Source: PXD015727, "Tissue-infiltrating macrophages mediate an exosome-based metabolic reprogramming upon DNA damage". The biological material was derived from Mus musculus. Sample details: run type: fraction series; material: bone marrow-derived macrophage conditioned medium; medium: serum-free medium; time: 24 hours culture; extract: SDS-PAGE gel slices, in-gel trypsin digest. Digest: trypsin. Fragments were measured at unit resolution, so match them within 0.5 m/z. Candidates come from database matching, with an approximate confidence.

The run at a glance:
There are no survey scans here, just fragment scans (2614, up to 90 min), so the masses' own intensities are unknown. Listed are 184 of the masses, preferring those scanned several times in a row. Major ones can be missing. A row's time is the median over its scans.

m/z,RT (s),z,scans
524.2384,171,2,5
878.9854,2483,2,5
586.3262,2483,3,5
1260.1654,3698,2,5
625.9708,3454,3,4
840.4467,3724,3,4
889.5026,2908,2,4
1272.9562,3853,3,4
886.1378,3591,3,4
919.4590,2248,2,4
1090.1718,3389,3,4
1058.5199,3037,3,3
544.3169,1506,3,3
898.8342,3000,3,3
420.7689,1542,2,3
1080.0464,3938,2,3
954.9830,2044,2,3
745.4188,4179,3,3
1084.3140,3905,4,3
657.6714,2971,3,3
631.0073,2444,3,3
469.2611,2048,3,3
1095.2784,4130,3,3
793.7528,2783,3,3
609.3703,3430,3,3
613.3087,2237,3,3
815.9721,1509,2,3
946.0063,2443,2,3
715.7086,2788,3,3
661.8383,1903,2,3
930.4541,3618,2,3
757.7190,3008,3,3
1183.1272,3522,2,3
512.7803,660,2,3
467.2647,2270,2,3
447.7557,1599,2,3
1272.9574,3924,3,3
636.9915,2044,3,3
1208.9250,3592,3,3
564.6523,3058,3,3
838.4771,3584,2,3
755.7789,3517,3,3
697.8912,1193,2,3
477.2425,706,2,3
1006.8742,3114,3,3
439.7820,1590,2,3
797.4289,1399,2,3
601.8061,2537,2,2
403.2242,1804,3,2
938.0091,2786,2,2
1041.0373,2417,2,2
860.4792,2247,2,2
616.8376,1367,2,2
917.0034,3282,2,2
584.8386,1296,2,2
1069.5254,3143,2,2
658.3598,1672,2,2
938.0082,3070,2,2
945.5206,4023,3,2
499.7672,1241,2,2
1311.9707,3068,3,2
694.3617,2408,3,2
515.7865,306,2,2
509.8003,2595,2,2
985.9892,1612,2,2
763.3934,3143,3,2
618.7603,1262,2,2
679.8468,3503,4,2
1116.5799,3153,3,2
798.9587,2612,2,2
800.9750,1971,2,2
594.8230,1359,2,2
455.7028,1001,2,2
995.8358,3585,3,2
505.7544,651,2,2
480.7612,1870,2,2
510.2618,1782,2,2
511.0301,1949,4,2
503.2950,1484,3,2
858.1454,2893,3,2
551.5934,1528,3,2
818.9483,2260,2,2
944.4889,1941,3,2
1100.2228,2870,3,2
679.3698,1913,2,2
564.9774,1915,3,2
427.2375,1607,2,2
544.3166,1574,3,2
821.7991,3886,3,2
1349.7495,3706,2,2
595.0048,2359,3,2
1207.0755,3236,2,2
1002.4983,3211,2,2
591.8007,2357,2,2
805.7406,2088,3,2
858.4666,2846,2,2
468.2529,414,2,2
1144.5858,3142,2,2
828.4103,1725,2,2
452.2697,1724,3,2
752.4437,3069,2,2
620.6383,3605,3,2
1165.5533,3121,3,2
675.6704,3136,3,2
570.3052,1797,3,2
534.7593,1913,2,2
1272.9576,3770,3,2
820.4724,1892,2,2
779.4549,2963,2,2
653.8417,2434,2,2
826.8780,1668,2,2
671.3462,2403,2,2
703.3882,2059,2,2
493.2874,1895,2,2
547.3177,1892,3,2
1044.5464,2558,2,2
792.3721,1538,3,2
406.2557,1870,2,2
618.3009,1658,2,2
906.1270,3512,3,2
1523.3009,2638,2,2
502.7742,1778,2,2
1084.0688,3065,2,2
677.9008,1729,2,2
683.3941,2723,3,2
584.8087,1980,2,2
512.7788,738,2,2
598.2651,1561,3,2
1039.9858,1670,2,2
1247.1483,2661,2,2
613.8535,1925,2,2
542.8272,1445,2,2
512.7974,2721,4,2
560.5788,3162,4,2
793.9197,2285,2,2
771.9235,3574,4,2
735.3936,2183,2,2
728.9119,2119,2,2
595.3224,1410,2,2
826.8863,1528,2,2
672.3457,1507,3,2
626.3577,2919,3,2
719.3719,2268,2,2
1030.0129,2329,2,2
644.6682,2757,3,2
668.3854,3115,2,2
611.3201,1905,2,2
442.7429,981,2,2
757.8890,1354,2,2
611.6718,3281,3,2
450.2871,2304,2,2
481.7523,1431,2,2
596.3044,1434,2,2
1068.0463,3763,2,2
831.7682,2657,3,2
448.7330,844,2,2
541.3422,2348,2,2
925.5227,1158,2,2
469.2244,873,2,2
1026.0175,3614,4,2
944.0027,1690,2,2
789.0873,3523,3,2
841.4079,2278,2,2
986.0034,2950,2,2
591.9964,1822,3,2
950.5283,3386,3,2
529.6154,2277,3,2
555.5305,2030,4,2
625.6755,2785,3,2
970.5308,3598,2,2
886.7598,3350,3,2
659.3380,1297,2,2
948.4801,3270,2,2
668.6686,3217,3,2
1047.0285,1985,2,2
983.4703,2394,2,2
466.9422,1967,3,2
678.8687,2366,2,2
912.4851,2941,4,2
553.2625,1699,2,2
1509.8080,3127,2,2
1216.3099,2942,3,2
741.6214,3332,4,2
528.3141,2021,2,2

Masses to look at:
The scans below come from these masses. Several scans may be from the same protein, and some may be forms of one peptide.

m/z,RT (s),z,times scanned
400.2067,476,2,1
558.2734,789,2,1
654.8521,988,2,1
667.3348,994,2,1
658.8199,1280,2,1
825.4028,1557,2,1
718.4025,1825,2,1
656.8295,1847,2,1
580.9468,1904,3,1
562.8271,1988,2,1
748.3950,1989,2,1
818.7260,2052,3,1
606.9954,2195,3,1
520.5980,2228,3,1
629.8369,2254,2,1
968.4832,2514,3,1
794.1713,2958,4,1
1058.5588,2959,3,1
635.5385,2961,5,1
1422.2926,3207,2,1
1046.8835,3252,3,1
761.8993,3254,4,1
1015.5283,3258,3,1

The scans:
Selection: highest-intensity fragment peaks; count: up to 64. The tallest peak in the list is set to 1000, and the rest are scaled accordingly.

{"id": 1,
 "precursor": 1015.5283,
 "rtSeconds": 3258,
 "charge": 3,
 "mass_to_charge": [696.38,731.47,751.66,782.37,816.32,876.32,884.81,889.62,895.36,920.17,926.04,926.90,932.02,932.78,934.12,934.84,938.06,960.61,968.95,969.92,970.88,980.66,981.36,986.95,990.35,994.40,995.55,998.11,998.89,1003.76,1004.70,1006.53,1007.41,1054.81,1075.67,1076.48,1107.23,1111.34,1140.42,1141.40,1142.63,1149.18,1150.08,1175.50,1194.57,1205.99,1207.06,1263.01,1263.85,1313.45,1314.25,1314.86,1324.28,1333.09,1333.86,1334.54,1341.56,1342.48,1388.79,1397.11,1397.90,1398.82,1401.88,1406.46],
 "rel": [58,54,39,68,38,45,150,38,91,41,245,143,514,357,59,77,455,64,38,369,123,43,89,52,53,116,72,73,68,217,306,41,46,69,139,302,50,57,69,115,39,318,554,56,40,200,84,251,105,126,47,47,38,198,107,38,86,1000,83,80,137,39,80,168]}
Likeliest peptide: SFQGTNLFLVAVHELGHSLGLQHSNNPK (99%)
Peaks accounted for:
  969.92 y18^2+ or b18^2+
  1149.18 y21^2+
  1263.01 y23^2+
  926.04 b17^2+
  1205.99 y22^2+
  884.81 y16^2+
  1075.67 y20^2+
  1313.45 y24^2+
  994.40 y9
  895.36 b8
  1341.56 y25^2+
  1388.79 y13
  995.55 y9 isotope
  934.12 y17^2+
  696.38 y6
  1111.34 b21^2+
  1194.57 y11
  751.66 y14^2+

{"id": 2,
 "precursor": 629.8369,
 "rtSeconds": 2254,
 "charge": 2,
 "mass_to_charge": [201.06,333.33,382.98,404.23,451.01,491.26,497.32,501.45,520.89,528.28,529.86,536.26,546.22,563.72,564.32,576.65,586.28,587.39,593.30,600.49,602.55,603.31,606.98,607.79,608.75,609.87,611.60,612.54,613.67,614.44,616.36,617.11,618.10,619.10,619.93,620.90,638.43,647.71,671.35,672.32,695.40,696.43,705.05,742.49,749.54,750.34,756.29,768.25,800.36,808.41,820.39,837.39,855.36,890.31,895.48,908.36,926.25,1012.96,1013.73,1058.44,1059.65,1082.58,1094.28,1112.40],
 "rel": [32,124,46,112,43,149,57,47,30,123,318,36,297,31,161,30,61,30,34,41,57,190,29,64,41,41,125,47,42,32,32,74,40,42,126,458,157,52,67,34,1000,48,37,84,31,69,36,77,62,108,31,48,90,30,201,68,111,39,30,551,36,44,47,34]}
Likeliest peptide: SIYSLGFSASVK (99%)
Peaks accounted for:
  695.40 y7
  1058.44 y10
  620.90 p-H2O^2+
  529.86 y10^2+
  546.22 b5-H2O
  895.48 y9
  603.31 b6-H2O
  564.32 b5
  638.43 y6
  491.26 y5
  333.33 y3
  404.23 y4
  808.41 y8
  855.36 b8
  750.34 b7-H2O
  908.36 b9-H2O
  586.28 y11^2+
  696.43 y7 isotope
  837.39 b8-H2O
  536.26 a5
  593.30 a6
  201.06 b2

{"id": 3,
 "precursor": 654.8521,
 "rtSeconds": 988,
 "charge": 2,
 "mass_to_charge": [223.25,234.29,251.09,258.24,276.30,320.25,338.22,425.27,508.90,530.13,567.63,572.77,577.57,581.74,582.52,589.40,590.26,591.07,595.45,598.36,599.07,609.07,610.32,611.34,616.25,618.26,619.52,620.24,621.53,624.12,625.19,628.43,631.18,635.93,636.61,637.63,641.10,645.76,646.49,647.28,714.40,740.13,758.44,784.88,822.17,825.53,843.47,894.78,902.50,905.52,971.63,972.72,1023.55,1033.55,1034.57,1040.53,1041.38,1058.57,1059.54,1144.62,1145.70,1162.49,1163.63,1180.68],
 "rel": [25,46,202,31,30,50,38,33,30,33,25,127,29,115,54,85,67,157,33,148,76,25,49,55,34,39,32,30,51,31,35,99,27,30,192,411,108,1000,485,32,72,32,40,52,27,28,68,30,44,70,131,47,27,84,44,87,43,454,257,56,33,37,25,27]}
Likeliest peptide: IHSKEYFKEK (99%)
Peaks accounted for:
  645.76 p-H2O^2+
  1058.57 y8
  1059.54 y8 isotope
  251.09 b2
  598.36 y9^2+
  971.63 y7
  572.77 b9-H2O^2+
  581.74 b9^2+
  1040.53 y8-H2O
  589.40 y9-H2O^2+
  1033.55 b8
  714.40 y5
  905.52 b7
  843.47 y6
  1144.62 b9-H2O
  320.25 b3-H2O
  972.72 y7 isotope
  1034.57 b8 isotope
  1041.38 y8-H2O isotope
  758.44 b6
  338.22 b3
  595.45 b5
  258.24 y2-H2O
  276.30 y2
  825.53 y6-H2O
  223.25 a2

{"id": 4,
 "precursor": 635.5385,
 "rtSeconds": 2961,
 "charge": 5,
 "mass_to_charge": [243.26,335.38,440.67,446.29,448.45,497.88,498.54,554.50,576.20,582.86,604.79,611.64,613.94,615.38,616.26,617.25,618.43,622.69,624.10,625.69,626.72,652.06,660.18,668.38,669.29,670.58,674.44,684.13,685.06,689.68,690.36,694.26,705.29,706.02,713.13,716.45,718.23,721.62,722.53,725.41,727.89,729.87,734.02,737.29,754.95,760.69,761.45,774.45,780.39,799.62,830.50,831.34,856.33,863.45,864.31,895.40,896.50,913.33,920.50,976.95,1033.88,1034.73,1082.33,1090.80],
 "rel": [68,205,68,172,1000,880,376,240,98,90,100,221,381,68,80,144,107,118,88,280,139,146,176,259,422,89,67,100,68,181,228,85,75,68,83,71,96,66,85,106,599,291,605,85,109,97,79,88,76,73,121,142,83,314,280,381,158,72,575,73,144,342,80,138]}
Likeliest peptide: NQLFLFKDEKYWLINNLVPEPHYPR (99%)
Peaks accounted for:
  448.45 y7^2+
  497.88 y8^2+
  727.89 b17^3+
  920.50 b14^2+
  669.29 y5
  895.40 y7
  613.94 b14^3+
  863.45 b13^2+
  668.38 y11^2+
  554.50 y9^2+
  335.38 y5^2+
  446.29 b7^2+
  896.50 y7 isotope
  1090.80 b17^2+
  576.20 b13^3+
  760.69 b18^3+
  616.26 b5
  780.39 y6-H2O
  976.95 b15^2+
  243.26 b2

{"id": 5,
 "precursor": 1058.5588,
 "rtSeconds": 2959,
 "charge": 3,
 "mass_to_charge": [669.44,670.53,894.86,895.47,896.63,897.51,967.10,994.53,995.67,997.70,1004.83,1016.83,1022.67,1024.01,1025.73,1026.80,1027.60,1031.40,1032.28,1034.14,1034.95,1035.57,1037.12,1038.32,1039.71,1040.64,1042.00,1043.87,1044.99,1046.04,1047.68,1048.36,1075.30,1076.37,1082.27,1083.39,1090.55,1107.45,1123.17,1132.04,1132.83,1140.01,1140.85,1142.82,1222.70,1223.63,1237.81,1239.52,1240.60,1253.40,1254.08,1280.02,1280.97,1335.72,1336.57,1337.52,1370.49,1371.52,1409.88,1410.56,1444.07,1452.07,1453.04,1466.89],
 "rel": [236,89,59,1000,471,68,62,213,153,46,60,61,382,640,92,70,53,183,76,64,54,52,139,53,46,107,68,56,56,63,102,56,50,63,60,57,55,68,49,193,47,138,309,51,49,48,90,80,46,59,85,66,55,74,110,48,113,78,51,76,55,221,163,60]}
Likeliest peptide: NQLFLFKDEKYWLINNLVPEPHYPR (90%)
Peaks accounted for:
  895.47 y7
  896.63 y7 isotope
  669.44 y5
  1452.07 b23^2+
  994.53 y8
  995.67 y8 isotope
  1140.01 b18^2+
  1370.49 b22^2+
  1336.57 y21^2+
  670.53 y5 isotope
  1335.72 y11
  1034.14 b16^2+
  1253.40 b20^2+

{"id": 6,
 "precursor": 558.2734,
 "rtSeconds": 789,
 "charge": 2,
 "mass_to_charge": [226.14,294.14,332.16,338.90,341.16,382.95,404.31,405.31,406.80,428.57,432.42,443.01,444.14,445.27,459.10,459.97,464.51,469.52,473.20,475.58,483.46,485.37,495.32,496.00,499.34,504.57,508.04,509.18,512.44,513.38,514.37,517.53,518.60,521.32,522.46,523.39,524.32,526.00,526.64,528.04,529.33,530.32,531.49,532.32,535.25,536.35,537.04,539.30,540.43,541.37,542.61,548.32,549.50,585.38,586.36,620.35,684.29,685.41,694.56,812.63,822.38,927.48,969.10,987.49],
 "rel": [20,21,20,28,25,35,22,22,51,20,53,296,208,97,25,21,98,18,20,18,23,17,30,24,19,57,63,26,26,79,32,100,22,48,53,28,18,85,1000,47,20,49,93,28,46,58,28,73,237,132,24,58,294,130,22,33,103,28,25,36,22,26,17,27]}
Likeliest peptide: TSDKVYQM(+15.99)K (99%)
Peaks accounted for:
  549.50 p-H2O^2+
  585.38 y4
  684.29 y5
  464.51 y7^2+
  531.49 b5
  513.38 b5-H2O
  432.42 b4
  812.63 y6
  685.41 y5 isotope
  532.32 b5 isotope
  927.48 y7
  694.56 b6
  586.36 y4 isotope
  822.38 b7
  294.14 y2

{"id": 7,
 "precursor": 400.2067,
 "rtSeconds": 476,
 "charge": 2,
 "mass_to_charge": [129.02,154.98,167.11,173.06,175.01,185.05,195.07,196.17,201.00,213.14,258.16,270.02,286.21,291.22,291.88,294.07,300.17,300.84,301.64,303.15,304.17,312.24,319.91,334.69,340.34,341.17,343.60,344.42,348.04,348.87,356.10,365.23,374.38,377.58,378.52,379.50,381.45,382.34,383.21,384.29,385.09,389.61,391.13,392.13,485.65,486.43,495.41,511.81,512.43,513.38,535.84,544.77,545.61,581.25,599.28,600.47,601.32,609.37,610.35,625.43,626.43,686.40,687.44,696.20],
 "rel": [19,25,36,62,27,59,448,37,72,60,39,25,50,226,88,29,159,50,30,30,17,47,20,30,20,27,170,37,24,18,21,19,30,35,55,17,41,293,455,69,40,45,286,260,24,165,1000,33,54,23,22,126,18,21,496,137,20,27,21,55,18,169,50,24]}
Likeliest peptide: ISSEAHR (99%)
Peaks accounted for:
  599.28 y5
  383.21 y3
  391.13 p-H2O^2+
  291.22 y5-H2O^2+
  343.60 y6^2+
  686.40 y6
  300.17 y5^2+
  600.47 y5 isotope
  384.29 y3 isotope
  625.43 b6
  512.43 y4
  687.44 y6 isotope
  312.24 y2
  175.01 y1
  513.38 y4 isotope
  581.25 y5-H2O
  626.43 b6 isotope

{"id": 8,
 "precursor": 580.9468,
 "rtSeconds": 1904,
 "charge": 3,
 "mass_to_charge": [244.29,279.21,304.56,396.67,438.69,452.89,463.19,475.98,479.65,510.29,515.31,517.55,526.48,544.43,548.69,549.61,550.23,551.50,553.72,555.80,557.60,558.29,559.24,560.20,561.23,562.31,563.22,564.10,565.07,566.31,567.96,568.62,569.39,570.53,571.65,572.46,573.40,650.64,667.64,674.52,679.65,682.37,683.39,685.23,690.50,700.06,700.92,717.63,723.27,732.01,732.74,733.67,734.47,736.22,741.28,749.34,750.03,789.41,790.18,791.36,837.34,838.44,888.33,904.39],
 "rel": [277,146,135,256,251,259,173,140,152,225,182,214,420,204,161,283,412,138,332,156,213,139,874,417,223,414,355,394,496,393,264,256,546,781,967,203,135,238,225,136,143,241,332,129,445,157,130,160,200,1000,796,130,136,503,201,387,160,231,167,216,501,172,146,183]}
Likeliest peptide: YDVRQELM(+15.99)DPAYPK (99%)
Peaks accounted for:
  732.01 y12^2+
  837.34 y7
  690.50 y6
  526.48 b8^2+
  749.34 b12^2+
  244.29 y2
  452.89 b7^2+
  682.37 y11^2+
  791.36 b6
  838.44 y7 isotope
  279.21 b2
  475.98 y8^2+

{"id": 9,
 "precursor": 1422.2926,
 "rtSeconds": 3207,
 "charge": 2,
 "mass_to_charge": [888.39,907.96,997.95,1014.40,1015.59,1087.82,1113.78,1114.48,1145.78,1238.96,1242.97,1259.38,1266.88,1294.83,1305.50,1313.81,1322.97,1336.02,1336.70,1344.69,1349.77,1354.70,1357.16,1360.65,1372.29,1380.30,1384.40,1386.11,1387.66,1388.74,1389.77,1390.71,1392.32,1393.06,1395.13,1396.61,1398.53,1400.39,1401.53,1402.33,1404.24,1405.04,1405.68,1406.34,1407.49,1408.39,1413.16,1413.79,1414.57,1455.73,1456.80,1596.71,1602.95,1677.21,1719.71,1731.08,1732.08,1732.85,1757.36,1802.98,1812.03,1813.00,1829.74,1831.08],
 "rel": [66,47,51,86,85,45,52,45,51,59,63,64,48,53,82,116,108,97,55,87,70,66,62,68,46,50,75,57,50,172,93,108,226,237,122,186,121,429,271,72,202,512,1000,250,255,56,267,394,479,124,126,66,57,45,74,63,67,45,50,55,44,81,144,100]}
Likeliest peptide: (+42.01)-ASTVRPSFSLGNETLKVPLALFALNR (90%)
Peaks accounted for:
  1413.16 p-H2O^2+
  1388.74 b13
  1829.74 b17
  1456.80 y13 isotope
  1455.73 y13
  1389.77 b13 isotope
  1014.40 y9
  1360.65 a13
  1354.70 y12
  888.39 b8
  1259.38 b12
  1336.70 y12-H2O

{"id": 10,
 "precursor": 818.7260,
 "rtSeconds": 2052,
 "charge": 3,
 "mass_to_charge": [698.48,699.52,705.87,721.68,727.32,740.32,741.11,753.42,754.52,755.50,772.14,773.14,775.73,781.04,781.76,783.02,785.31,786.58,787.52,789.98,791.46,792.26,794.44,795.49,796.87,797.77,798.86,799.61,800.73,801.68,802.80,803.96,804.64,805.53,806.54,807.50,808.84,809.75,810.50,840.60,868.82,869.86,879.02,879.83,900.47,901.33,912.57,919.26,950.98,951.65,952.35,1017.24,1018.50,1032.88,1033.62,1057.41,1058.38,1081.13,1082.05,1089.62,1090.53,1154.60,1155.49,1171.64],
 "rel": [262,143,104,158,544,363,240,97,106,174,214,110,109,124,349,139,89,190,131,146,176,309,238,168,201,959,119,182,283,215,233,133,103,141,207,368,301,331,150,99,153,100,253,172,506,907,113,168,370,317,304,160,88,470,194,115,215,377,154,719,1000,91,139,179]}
Likeliest peptide: IYNYTPDM(+15.99)KREDVDYIFQK (99%)
Peaks accounted for:
  1090.53 b17^2+
  1089.62 y17^2+
  900.47 y14^2+
  1032.88 y16^2+
  950.98 y15^2+
  698.48 y5
  879.02 b14^2+
  794.44 y12^2+
  772.14 b12^2+
  1017.24 b16^2+
  699.52 y5 isotope
  912.57 y7
  1154.60 b18^2+

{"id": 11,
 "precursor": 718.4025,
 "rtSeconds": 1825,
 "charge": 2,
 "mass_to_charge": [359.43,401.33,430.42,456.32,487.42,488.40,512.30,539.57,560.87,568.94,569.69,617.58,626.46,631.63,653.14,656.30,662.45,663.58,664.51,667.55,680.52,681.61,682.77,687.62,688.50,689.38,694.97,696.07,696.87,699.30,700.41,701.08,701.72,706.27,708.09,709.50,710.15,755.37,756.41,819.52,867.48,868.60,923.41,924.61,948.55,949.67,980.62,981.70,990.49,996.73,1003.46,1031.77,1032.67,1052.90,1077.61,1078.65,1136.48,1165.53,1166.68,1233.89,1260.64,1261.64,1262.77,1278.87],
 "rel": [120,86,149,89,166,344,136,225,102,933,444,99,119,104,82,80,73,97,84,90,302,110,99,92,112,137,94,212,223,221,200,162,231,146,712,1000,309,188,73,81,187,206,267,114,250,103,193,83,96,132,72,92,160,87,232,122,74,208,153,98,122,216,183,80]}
Likeliest peptide: LADRIHLEELAR (99%)
Peaks accounted for:
  709.50 p-H2O^2+
  568.94 y9^2+
  488.40 y4
  948.55 b8
  1077.61 b9
  1261.64 b11
  980.62 y8
  867.48 y7
  1262.77 b11 isotope
  706.27 b6
  689.38 b6-NH3
  1078.65 b9 isotope
  359.43 y3
  626.46 y10^2+
  688.50 b6-H2O
  949.67 b8 isotope
  617.58 y5 or y10-H2O^2+
  456.32 b4
  981.70 y8 isotope
  819.52 b7
  1136.48 y9

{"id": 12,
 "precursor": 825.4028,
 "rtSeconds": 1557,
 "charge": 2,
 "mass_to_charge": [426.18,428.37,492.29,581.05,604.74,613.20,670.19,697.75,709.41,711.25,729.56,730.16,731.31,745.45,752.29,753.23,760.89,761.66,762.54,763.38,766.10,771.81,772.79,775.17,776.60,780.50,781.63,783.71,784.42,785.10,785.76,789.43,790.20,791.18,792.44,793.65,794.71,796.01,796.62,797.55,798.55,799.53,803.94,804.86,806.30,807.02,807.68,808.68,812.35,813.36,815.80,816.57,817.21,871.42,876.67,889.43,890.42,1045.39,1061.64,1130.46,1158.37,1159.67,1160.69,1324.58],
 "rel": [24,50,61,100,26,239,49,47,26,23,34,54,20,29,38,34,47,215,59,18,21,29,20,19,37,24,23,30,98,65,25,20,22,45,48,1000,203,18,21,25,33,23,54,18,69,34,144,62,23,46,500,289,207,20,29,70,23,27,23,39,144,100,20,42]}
Likeliest peptide: FYDYGKDRIPM(+15.99)TK (99%)
Peaks accounted for:
  613.20 y10^2+
  761.66 y6
  1158.37 b9
  889.43 b7
  492.29 y4
  762.54 y6 isotope
  1045.39 b8
  426.18 b3
  890.42 b7 isotope
  1061.64 y9
  871.42 b7-H2O

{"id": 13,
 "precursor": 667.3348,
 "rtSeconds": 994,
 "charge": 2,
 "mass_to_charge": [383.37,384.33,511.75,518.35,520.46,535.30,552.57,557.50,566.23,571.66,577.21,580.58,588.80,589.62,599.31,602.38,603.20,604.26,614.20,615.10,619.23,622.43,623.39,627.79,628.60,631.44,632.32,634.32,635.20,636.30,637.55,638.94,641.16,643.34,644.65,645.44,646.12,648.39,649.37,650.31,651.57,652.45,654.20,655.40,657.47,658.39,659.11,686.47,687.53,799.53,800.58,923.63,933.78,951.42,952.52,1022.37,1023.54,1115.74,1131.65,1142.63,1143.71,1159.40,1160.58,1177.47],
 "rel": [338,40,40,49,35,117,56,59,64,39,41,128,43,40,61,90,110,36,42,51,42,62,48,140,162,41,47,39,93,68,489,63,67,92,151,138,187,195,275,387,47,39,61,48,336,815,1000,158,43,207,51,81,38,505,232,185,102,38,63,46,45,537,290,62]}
Compared with scan 7, the neutral mass is about 534.26 Da heavier. Shared peaks include scan 7's y3, y5 and y6. Moved by the same mass: that scan's b6 to 1159.40 (b10 here).
Likeliest peptide: YTNRISSEAHR (99%)
Peaks accounted for:
  658.39 p-H2O^2+
  1159.40 b10
  951.42 b8
  383.37 y3
  1160.58 b10 isotope
  952.52 b8 isotope
  799.53 y7
  648.39 b5
  1022.37 b9
  686.47 y6
  580.58 b10^2+
  535.30 b4
  1023.54 b9 isotope
  599.31 y5
  800.58 y7 isotope
  518.35 b4-NH3
  1142.63 b10-NH3
  687.53 y6 isotope
  631.44 b5-NH3
  384.33 y3 isotope

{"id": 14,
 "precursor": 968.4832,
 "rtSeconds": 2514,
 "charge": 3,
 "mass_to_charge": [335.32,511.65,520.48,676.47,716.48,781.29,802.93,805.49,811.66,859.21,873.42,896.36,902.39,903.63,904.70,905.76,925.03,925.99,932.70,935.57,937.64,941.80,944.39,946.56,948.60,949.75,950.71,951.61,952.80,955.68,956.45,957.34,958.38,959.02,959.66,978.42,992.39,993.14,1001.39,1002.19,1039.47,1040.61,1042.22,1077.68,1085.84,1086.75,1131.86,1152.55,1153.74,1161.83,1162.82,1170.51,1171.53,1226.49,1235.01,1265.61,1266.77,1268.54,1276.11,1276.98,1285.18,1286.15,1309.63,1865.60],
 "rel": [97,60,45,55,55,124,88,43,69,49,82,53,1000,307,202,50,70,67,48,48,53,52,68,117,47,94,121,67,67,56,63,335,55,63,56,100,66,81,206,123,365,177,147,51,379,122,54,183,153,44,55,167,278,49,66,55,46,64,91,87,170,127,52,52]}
Likeliest peptide: EASFEGISKFNVNNTILHPEIVEC(+57.02)R (99%)
Peaks accounted for:
  902.39 y7
  1085.84 y18^2+
  1039.47 y8
  1171.53 b21^2+
  1001.39 b18^2+
  1152.55 y9
  1040.61 y8 isotope
  1285.18 b23^2+
  1170.51 y20^2+
  1153.74 y9 isotope
  1042.22 y17^2+
  781.29 b21^3+
  978.42 y16^2+
  335.32 y2
  1276.11 b23-H2O^2+
  1235.01 y21^2+
  676.47 y5
  1265.61 y10
  1309.63 b12
  1266.77 y10 isotope
  520.48 y8^2+
  805.49 y6

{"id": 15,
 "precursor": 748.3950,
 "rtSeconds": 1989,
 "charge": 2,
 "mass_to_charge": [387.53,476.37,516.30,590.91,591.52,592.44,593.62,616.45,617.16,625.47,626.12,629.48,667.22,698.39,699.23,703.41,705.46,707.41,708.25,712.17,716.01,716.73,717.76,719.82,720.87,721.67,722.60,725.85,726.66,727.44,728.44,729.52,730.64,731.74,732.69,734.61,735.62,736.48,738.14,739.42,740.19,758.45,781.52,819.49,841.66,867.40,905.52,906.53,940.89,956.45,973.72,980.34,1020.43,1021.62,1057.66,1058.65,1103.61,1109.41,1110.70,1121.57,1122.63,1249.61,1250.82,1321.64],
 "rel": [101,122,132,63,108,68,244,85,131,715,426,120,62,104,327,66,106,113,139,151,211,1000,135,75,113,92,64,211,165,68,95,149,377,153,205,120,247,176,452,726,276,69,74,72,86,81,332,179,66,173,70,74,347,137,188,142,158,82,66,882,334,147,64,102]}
Likeliest peptide: VFKTDM(+15.99)ELEVLR (99%)
Peaks accounted for:
  1121.57 y9
  739.42 p-H2O^2+
  625.47 y10^2+
  738.14 b6
  1020.43 y8
  1122.63 y9 isotope
  905.52 y7
  699.23 y11^2+
  906.53 y7 isotope
  1103.61 y9-H2O
  1249.61 y10
  1021.62 y8 isotope
  516.30 y4
  476.37 b4
  629.48 y5
  591.52 b5
  1321.64 b11
  1109.41 b9
  867.40 b7
  980.34 b8
  758.45 y6

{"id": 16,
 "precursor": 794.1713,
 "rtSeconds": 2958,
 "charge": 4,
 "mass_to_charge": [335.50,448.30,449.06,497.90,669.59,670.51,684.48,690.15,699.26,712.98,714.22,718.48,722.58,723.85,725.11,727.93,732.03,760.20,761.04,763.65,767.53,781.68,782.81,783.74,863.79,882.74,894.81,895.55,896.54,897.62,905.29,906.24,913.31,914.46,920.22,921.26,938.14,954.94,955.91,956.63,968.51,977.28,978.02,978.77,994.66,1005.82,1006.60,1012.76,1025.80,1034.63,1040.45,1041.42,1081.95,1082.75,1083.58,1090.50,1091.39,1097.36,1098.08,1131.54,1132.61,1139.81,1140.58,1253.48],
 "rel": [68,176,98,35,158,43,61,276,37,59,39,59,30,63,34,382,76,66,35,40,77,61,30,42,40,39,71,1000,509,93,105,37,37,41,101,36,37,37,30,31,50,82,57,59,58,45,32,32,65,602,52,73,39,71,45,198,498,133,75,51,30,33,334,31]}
Same neutral mass as scan 4, at another charge and at about the same time. Shared peaks include that scan's b14^2+, b15^2+, y5, y7 and y7^2+.
Likeliest peptide: NQLFLFKDEKYWLINNLVPEPHYPR (99%)
Peaks accounted for:
  895.55 y7
  896.54 y7 isotope
  1140.58 b18^2+
  690.15 b16^3+
  1090.50 b17^2+ or y9-NH3
  448.30 y7^2+
  669.59 y5
  920.22 b14^2+
  977.28 b15^2+
  670.51 y5 isotope
  725.11 y12^2+

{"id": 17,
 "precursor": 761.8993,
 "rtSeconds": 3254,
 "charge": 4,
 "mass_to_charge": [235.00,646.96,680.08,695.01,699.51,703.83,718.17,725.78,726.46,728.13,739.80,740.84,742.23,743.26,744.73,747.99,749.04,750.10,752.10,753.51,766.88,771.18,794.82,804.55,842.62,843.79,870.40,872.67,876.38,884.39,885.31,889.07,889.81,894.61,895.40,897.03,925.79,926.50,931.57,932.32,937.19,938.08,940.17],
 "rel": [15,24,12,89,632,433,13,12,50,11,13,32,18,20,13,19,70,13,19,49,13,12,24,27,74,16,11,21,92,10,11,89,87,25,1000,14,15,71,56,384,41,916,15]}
Likeliest peptide: SFQGTNLFLVAVHELGHSLGLQHSNNPK (90%)
Peaks accounted for:
  895.40 b8
  695.01 y13^2+
  889.07 y25-NH3^3+ or y25-H2O^3+
  937.19 y8
  894.61 y25^3+

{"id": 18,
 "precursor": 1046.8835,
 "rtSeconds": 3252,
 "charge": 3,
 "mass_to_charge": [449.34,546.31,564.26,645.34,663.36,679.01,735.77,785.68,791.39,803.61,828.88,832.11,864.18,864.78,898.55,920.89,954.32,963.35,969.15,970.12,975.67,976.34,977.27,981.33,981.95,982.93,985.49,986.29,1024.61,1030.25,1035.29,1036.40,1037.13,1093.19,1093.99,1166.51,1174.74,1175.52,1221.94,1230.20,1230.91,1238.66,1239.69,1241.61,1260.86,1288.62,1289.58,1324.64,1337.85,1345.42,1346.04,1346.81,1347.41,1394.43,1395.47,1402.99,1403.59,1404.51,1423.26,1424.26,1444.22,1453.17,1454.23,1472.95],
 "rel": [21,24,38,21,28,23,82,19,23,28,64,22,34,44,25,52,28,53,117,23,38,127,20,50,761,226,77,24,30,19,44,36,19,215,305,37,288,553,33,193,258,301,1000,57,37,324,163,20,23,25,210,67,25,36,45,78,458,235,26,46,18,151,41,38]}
Likeliest peptide: YAVDDVQYTDEIASVLTSRNPSVLLTLR (99%)
Peaks accounted for:
  1403.59 y25^2+
  1288.62 y23^2+
  1238.66 y22^2+
  1174.74 y21^2+
  1093.19 y20^2+
  1346.04 y24^2+
  1453.17 y26^2+
  976.34 y18-H2O^2+
  969.15 y26^3+
  735.77 y13^2+
  564.26 b5
  864.18 y16^2+
  663.36 b6
  954.32 b8
  898.55 y8
  546.31 b5-H2O
  679.01 y12^2+
  791.39 b7
  449.34 b4
  645.34 b6-H2O

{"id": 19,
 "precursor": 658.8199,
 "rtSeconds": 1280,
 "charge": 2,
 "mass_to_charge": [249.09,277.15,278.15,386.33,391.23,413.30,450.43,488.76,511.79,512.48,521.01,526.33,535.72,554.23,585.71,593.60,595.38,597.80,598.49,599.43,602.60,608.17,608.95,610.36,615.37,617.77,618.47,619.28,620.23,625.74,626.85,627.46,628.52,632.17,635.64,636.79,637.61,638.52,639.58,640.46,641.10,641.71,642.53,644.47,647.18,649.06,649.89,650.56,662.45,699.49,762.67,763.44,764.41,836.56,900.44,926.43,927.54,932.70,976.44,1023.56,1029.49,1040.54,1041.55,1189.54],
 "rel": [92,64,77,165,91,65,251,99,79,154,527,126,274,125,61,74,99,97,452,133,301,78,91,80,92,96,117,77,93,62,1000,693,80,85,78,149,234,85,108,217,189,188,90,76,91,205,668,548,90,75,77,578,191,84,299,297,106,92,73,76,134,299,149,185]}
Likeliest peptide: IYNYTPDM(+15.99)KR (99%)
Peaks accounted for:
  649.89 p-H2O^2+
  763.44 y6
  521.01 y8^2+
  602.60 y9^2+
  1040.54 y8
  926.43 y7
  450.43 y3
  764.41 y6 isotope
  1041.55 y8 isotope
  526.33 a4
  554.23 b4
  927.54 y7 isotope
  249.09 a2
  391.23 b3
  662.45 y5
  511.79 y8-H2O^2+
  644.47 y5-H2O
  1023.56 y8-NH3
  277.15 b2

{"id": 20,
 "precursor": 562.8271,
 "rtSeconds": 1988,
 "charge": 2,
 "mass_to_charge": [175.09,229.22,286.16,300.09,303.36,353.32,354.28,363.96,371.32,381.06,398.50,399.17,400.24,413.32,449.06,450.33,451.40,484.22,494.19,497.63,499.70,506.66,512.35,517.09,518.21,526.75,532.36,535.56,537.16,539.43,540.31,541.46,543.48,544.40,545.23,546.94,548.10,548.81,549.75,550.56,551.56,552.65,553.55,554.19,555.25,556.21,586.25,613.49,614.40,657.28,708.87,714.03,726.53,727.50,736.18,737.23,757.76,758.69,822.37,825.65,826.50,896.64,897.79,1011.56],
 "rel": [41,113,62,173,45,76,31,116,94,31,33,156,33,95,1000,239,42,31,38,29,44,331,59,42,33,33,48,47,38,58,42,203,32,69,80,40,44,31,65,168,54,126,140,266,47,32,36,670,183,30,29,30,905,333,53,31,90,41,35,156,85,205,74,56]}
Likeliest peptide: IDAVLYFKR (99%)
Peaks accounted for:
  449.06 y7^2+
  726.53 y5
  613.49 y4
  727.50 y5 isotope
  506.66 y8^2+
  554.19 p-H2O^2+
  450.33 y3
  896.64 y7
  614.40 y4 isotope
  825.65 y6
  399.17 b4
  363.96 y5^2+
  229.22 b2
  413.32 y6^2+
  371.32 a4
  826.50 y6 isotope
  897.79 y7 isotope
  512.35 b5
  1011.56 y8
  303.36 y2
  451.40 y3 isotope
  175.09 y1
  400.24 b4 isotope

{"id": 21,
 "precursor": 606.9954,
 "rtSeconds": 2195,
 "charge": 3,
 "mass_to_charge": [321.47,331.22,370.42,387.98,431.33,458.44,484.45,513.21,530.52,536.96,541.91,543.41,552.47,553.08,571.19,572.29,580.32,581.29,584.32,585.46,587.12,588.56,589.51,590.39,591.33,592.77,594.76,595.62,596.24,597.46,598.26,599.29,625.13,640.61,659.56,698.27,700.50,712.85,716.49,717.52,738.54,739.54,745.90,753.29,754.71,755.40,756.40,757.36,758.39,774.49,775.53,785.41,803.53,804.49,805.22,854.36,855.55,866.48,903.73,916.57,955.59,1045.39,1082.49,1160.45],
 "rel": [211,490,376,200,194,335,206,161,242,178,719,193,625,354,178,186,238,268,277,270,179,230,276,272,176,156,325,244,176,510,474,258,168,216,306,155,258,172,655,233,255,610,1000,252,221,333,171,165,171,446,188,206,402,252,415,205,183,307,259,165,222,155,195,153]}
Likeliest peptide: VFRVVDSIEDEVQKR (99%)
Peaks accounted for:
  716.49 b6
  552.47 y9^2+
  774.49 y6
  803.53 b7
  659.56 y11^2+ or y5
  804.49 b7 isotope
  530.52 y4
  717.52 b6 isotope
  387.98 y6^2+
  431.33 y3
  775.53 y6 isotope
  916.57 b8

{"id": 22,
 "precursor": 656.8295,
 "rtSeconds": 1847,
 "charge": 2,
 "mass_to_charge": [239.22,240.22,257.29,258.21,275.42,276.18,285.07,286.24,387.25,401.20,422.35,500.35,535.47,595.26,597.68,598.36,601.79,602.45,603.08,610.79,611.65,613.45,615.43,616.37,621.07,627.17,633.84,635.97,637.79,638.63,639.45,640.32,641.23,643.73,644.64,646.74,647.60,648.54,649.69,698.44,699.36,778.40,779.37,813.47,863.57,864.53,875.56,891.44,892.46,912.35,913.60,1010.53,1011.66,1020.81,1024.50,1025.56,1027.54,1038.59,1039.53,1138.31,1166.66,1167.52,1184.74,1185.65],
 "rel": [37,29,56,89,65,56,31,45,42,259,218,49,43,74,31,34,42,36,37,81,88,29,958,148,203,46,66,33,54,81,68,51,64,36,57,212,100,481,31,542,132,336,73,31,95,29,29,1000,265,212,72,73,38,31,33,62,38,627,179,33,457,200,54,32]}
Likeliest peptide: REDVDYIFQK (99%)
Peaks accounted for:
  891.44 b7
  615.43 b5
  1038.59 b8
  698.44 y5
  1166.66 b9
  778.40 b6
  892.46 b7 isotope
  401.20 b3
  422.35 y3
  912.35 y7
  1167.52 b9 isotope
  1039.53 b8 isotope
  616.37 b5 isotope
  699.36 y5 isotope
  863.57 a7
  258.21 a2 or y2-NH3
  779.37 b6 isotope
  275.42 y2
  257.29 y2-H2O
  500.35 b4
  286.24 b2
  535.47 y4
  1027.54 y8
  598.36 b5-NH3
  813.47 y6

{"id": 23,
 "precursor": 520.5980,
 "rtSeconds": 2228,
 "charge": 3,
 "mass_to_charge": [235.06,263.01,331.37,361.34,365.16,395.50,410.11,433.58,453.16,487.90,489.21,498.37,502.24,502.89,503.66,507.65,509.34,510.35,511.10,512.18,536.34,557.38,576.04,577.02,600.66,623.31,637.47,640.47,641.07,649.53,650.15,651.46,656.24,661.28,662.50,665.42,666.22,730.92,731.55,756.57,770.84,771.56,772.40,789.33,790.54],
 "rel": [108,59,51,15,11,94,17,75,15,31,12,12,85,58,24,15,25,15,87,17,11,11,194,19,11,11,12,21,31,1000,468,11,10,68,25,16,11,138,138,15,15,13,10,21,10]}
Likeliest peptide: VYFFVDKHYWR (99%)
Peaks accounted for:
  649.53 y9^2+
  576.04 y8^2+
  730.92 y10^2+
  235.06 a2
  395.50 y5^2+
  502.24 y7^2+
  661.28 y4
  263.01 b2
  331.37 y4^2+
  789.33 y5
  640.47 y9-H2O^2+

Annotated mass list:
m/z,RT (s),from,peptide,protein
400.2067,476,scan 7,ISSEAHR,Pepd
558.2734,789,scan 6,TSDKVYQM(+15.99)K,Casp8
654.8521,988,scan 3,IHSKEYFKEK,Pepd
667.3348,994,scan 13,YTNRISSEAHR,Pepd
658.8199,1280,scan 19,IYNYTPDM(+15.99)KR,Mmp12
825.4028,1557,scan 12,FYDYGKDRIPM(+15.99)TK,Mmp12
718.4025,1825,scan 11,LADRIHLEELAR,Pepd
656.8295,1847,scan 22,REDVDYIFQK,Mmp12
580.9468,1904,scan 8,YDVRQELM(+15.99)DPAYPK,Mmp12
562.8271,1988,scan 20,IDAVLYFKR,Mmp12
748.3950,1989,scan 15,VFKTDM(+15.99)ELEVLR,Pepd
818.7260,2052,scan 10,IYNYTPDM(+15.99)KREDVDYIFQK,Mmp12
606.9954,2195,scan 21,VFRVVDSIEDEVQKR,Farsa
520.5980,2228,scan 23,VYFFVDKHYWR,Mmp12
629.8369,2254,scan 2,SIYSLGFSASVK,Mmp12
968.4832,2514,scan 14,EASFEGISKFNVNNTILHPEIVEC(+57.02)R,Pepd
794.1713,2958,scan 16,NQLFLFKDEKYWLINNLVPEPHYPR,Mmp12
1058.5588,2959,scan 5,NQLFLFKDEKYWLINNLVPEPHYPR,Mmp12
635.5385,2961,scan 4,NQLFLFKDEKYWLINNLVPEPHYPR,Mmp12
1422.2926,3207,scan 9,(+42.01)-ASTVRPSFSLGNETLKVPLALFALNR,Pepd
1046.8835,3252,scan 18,YAVDDVQYTDEIASVLTSRNPSVLLTLR,Pepd
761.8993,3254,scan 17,SFQGTNLFLVAVHELGHSLGLQHSNNPK,Mmp12
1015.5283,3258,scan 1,SFQGTNLFLVAVHELGHSLGLQHSNNPK,Mmp12

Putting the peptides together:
- Scans 1, 2, 4, 5, 8, 10, 12, 16, 17, 19, 20, 22 and 23: 10 peptides of Macrophage metalloelastase (Mmp12, P34960). These scans cover residues 44-56, 122-140, 210-237, 346-382, 396-420 and 433-441 of its 473 residues.
- Scans 3, 7, 9, 11, 13, 14, 15 and 18: 8 peptides of Xaa-Pro dipeptidase (Pepd, Q11136). These scans cover residues 2-27, 111-148, 160-207 and 332-343 of its 493 residues.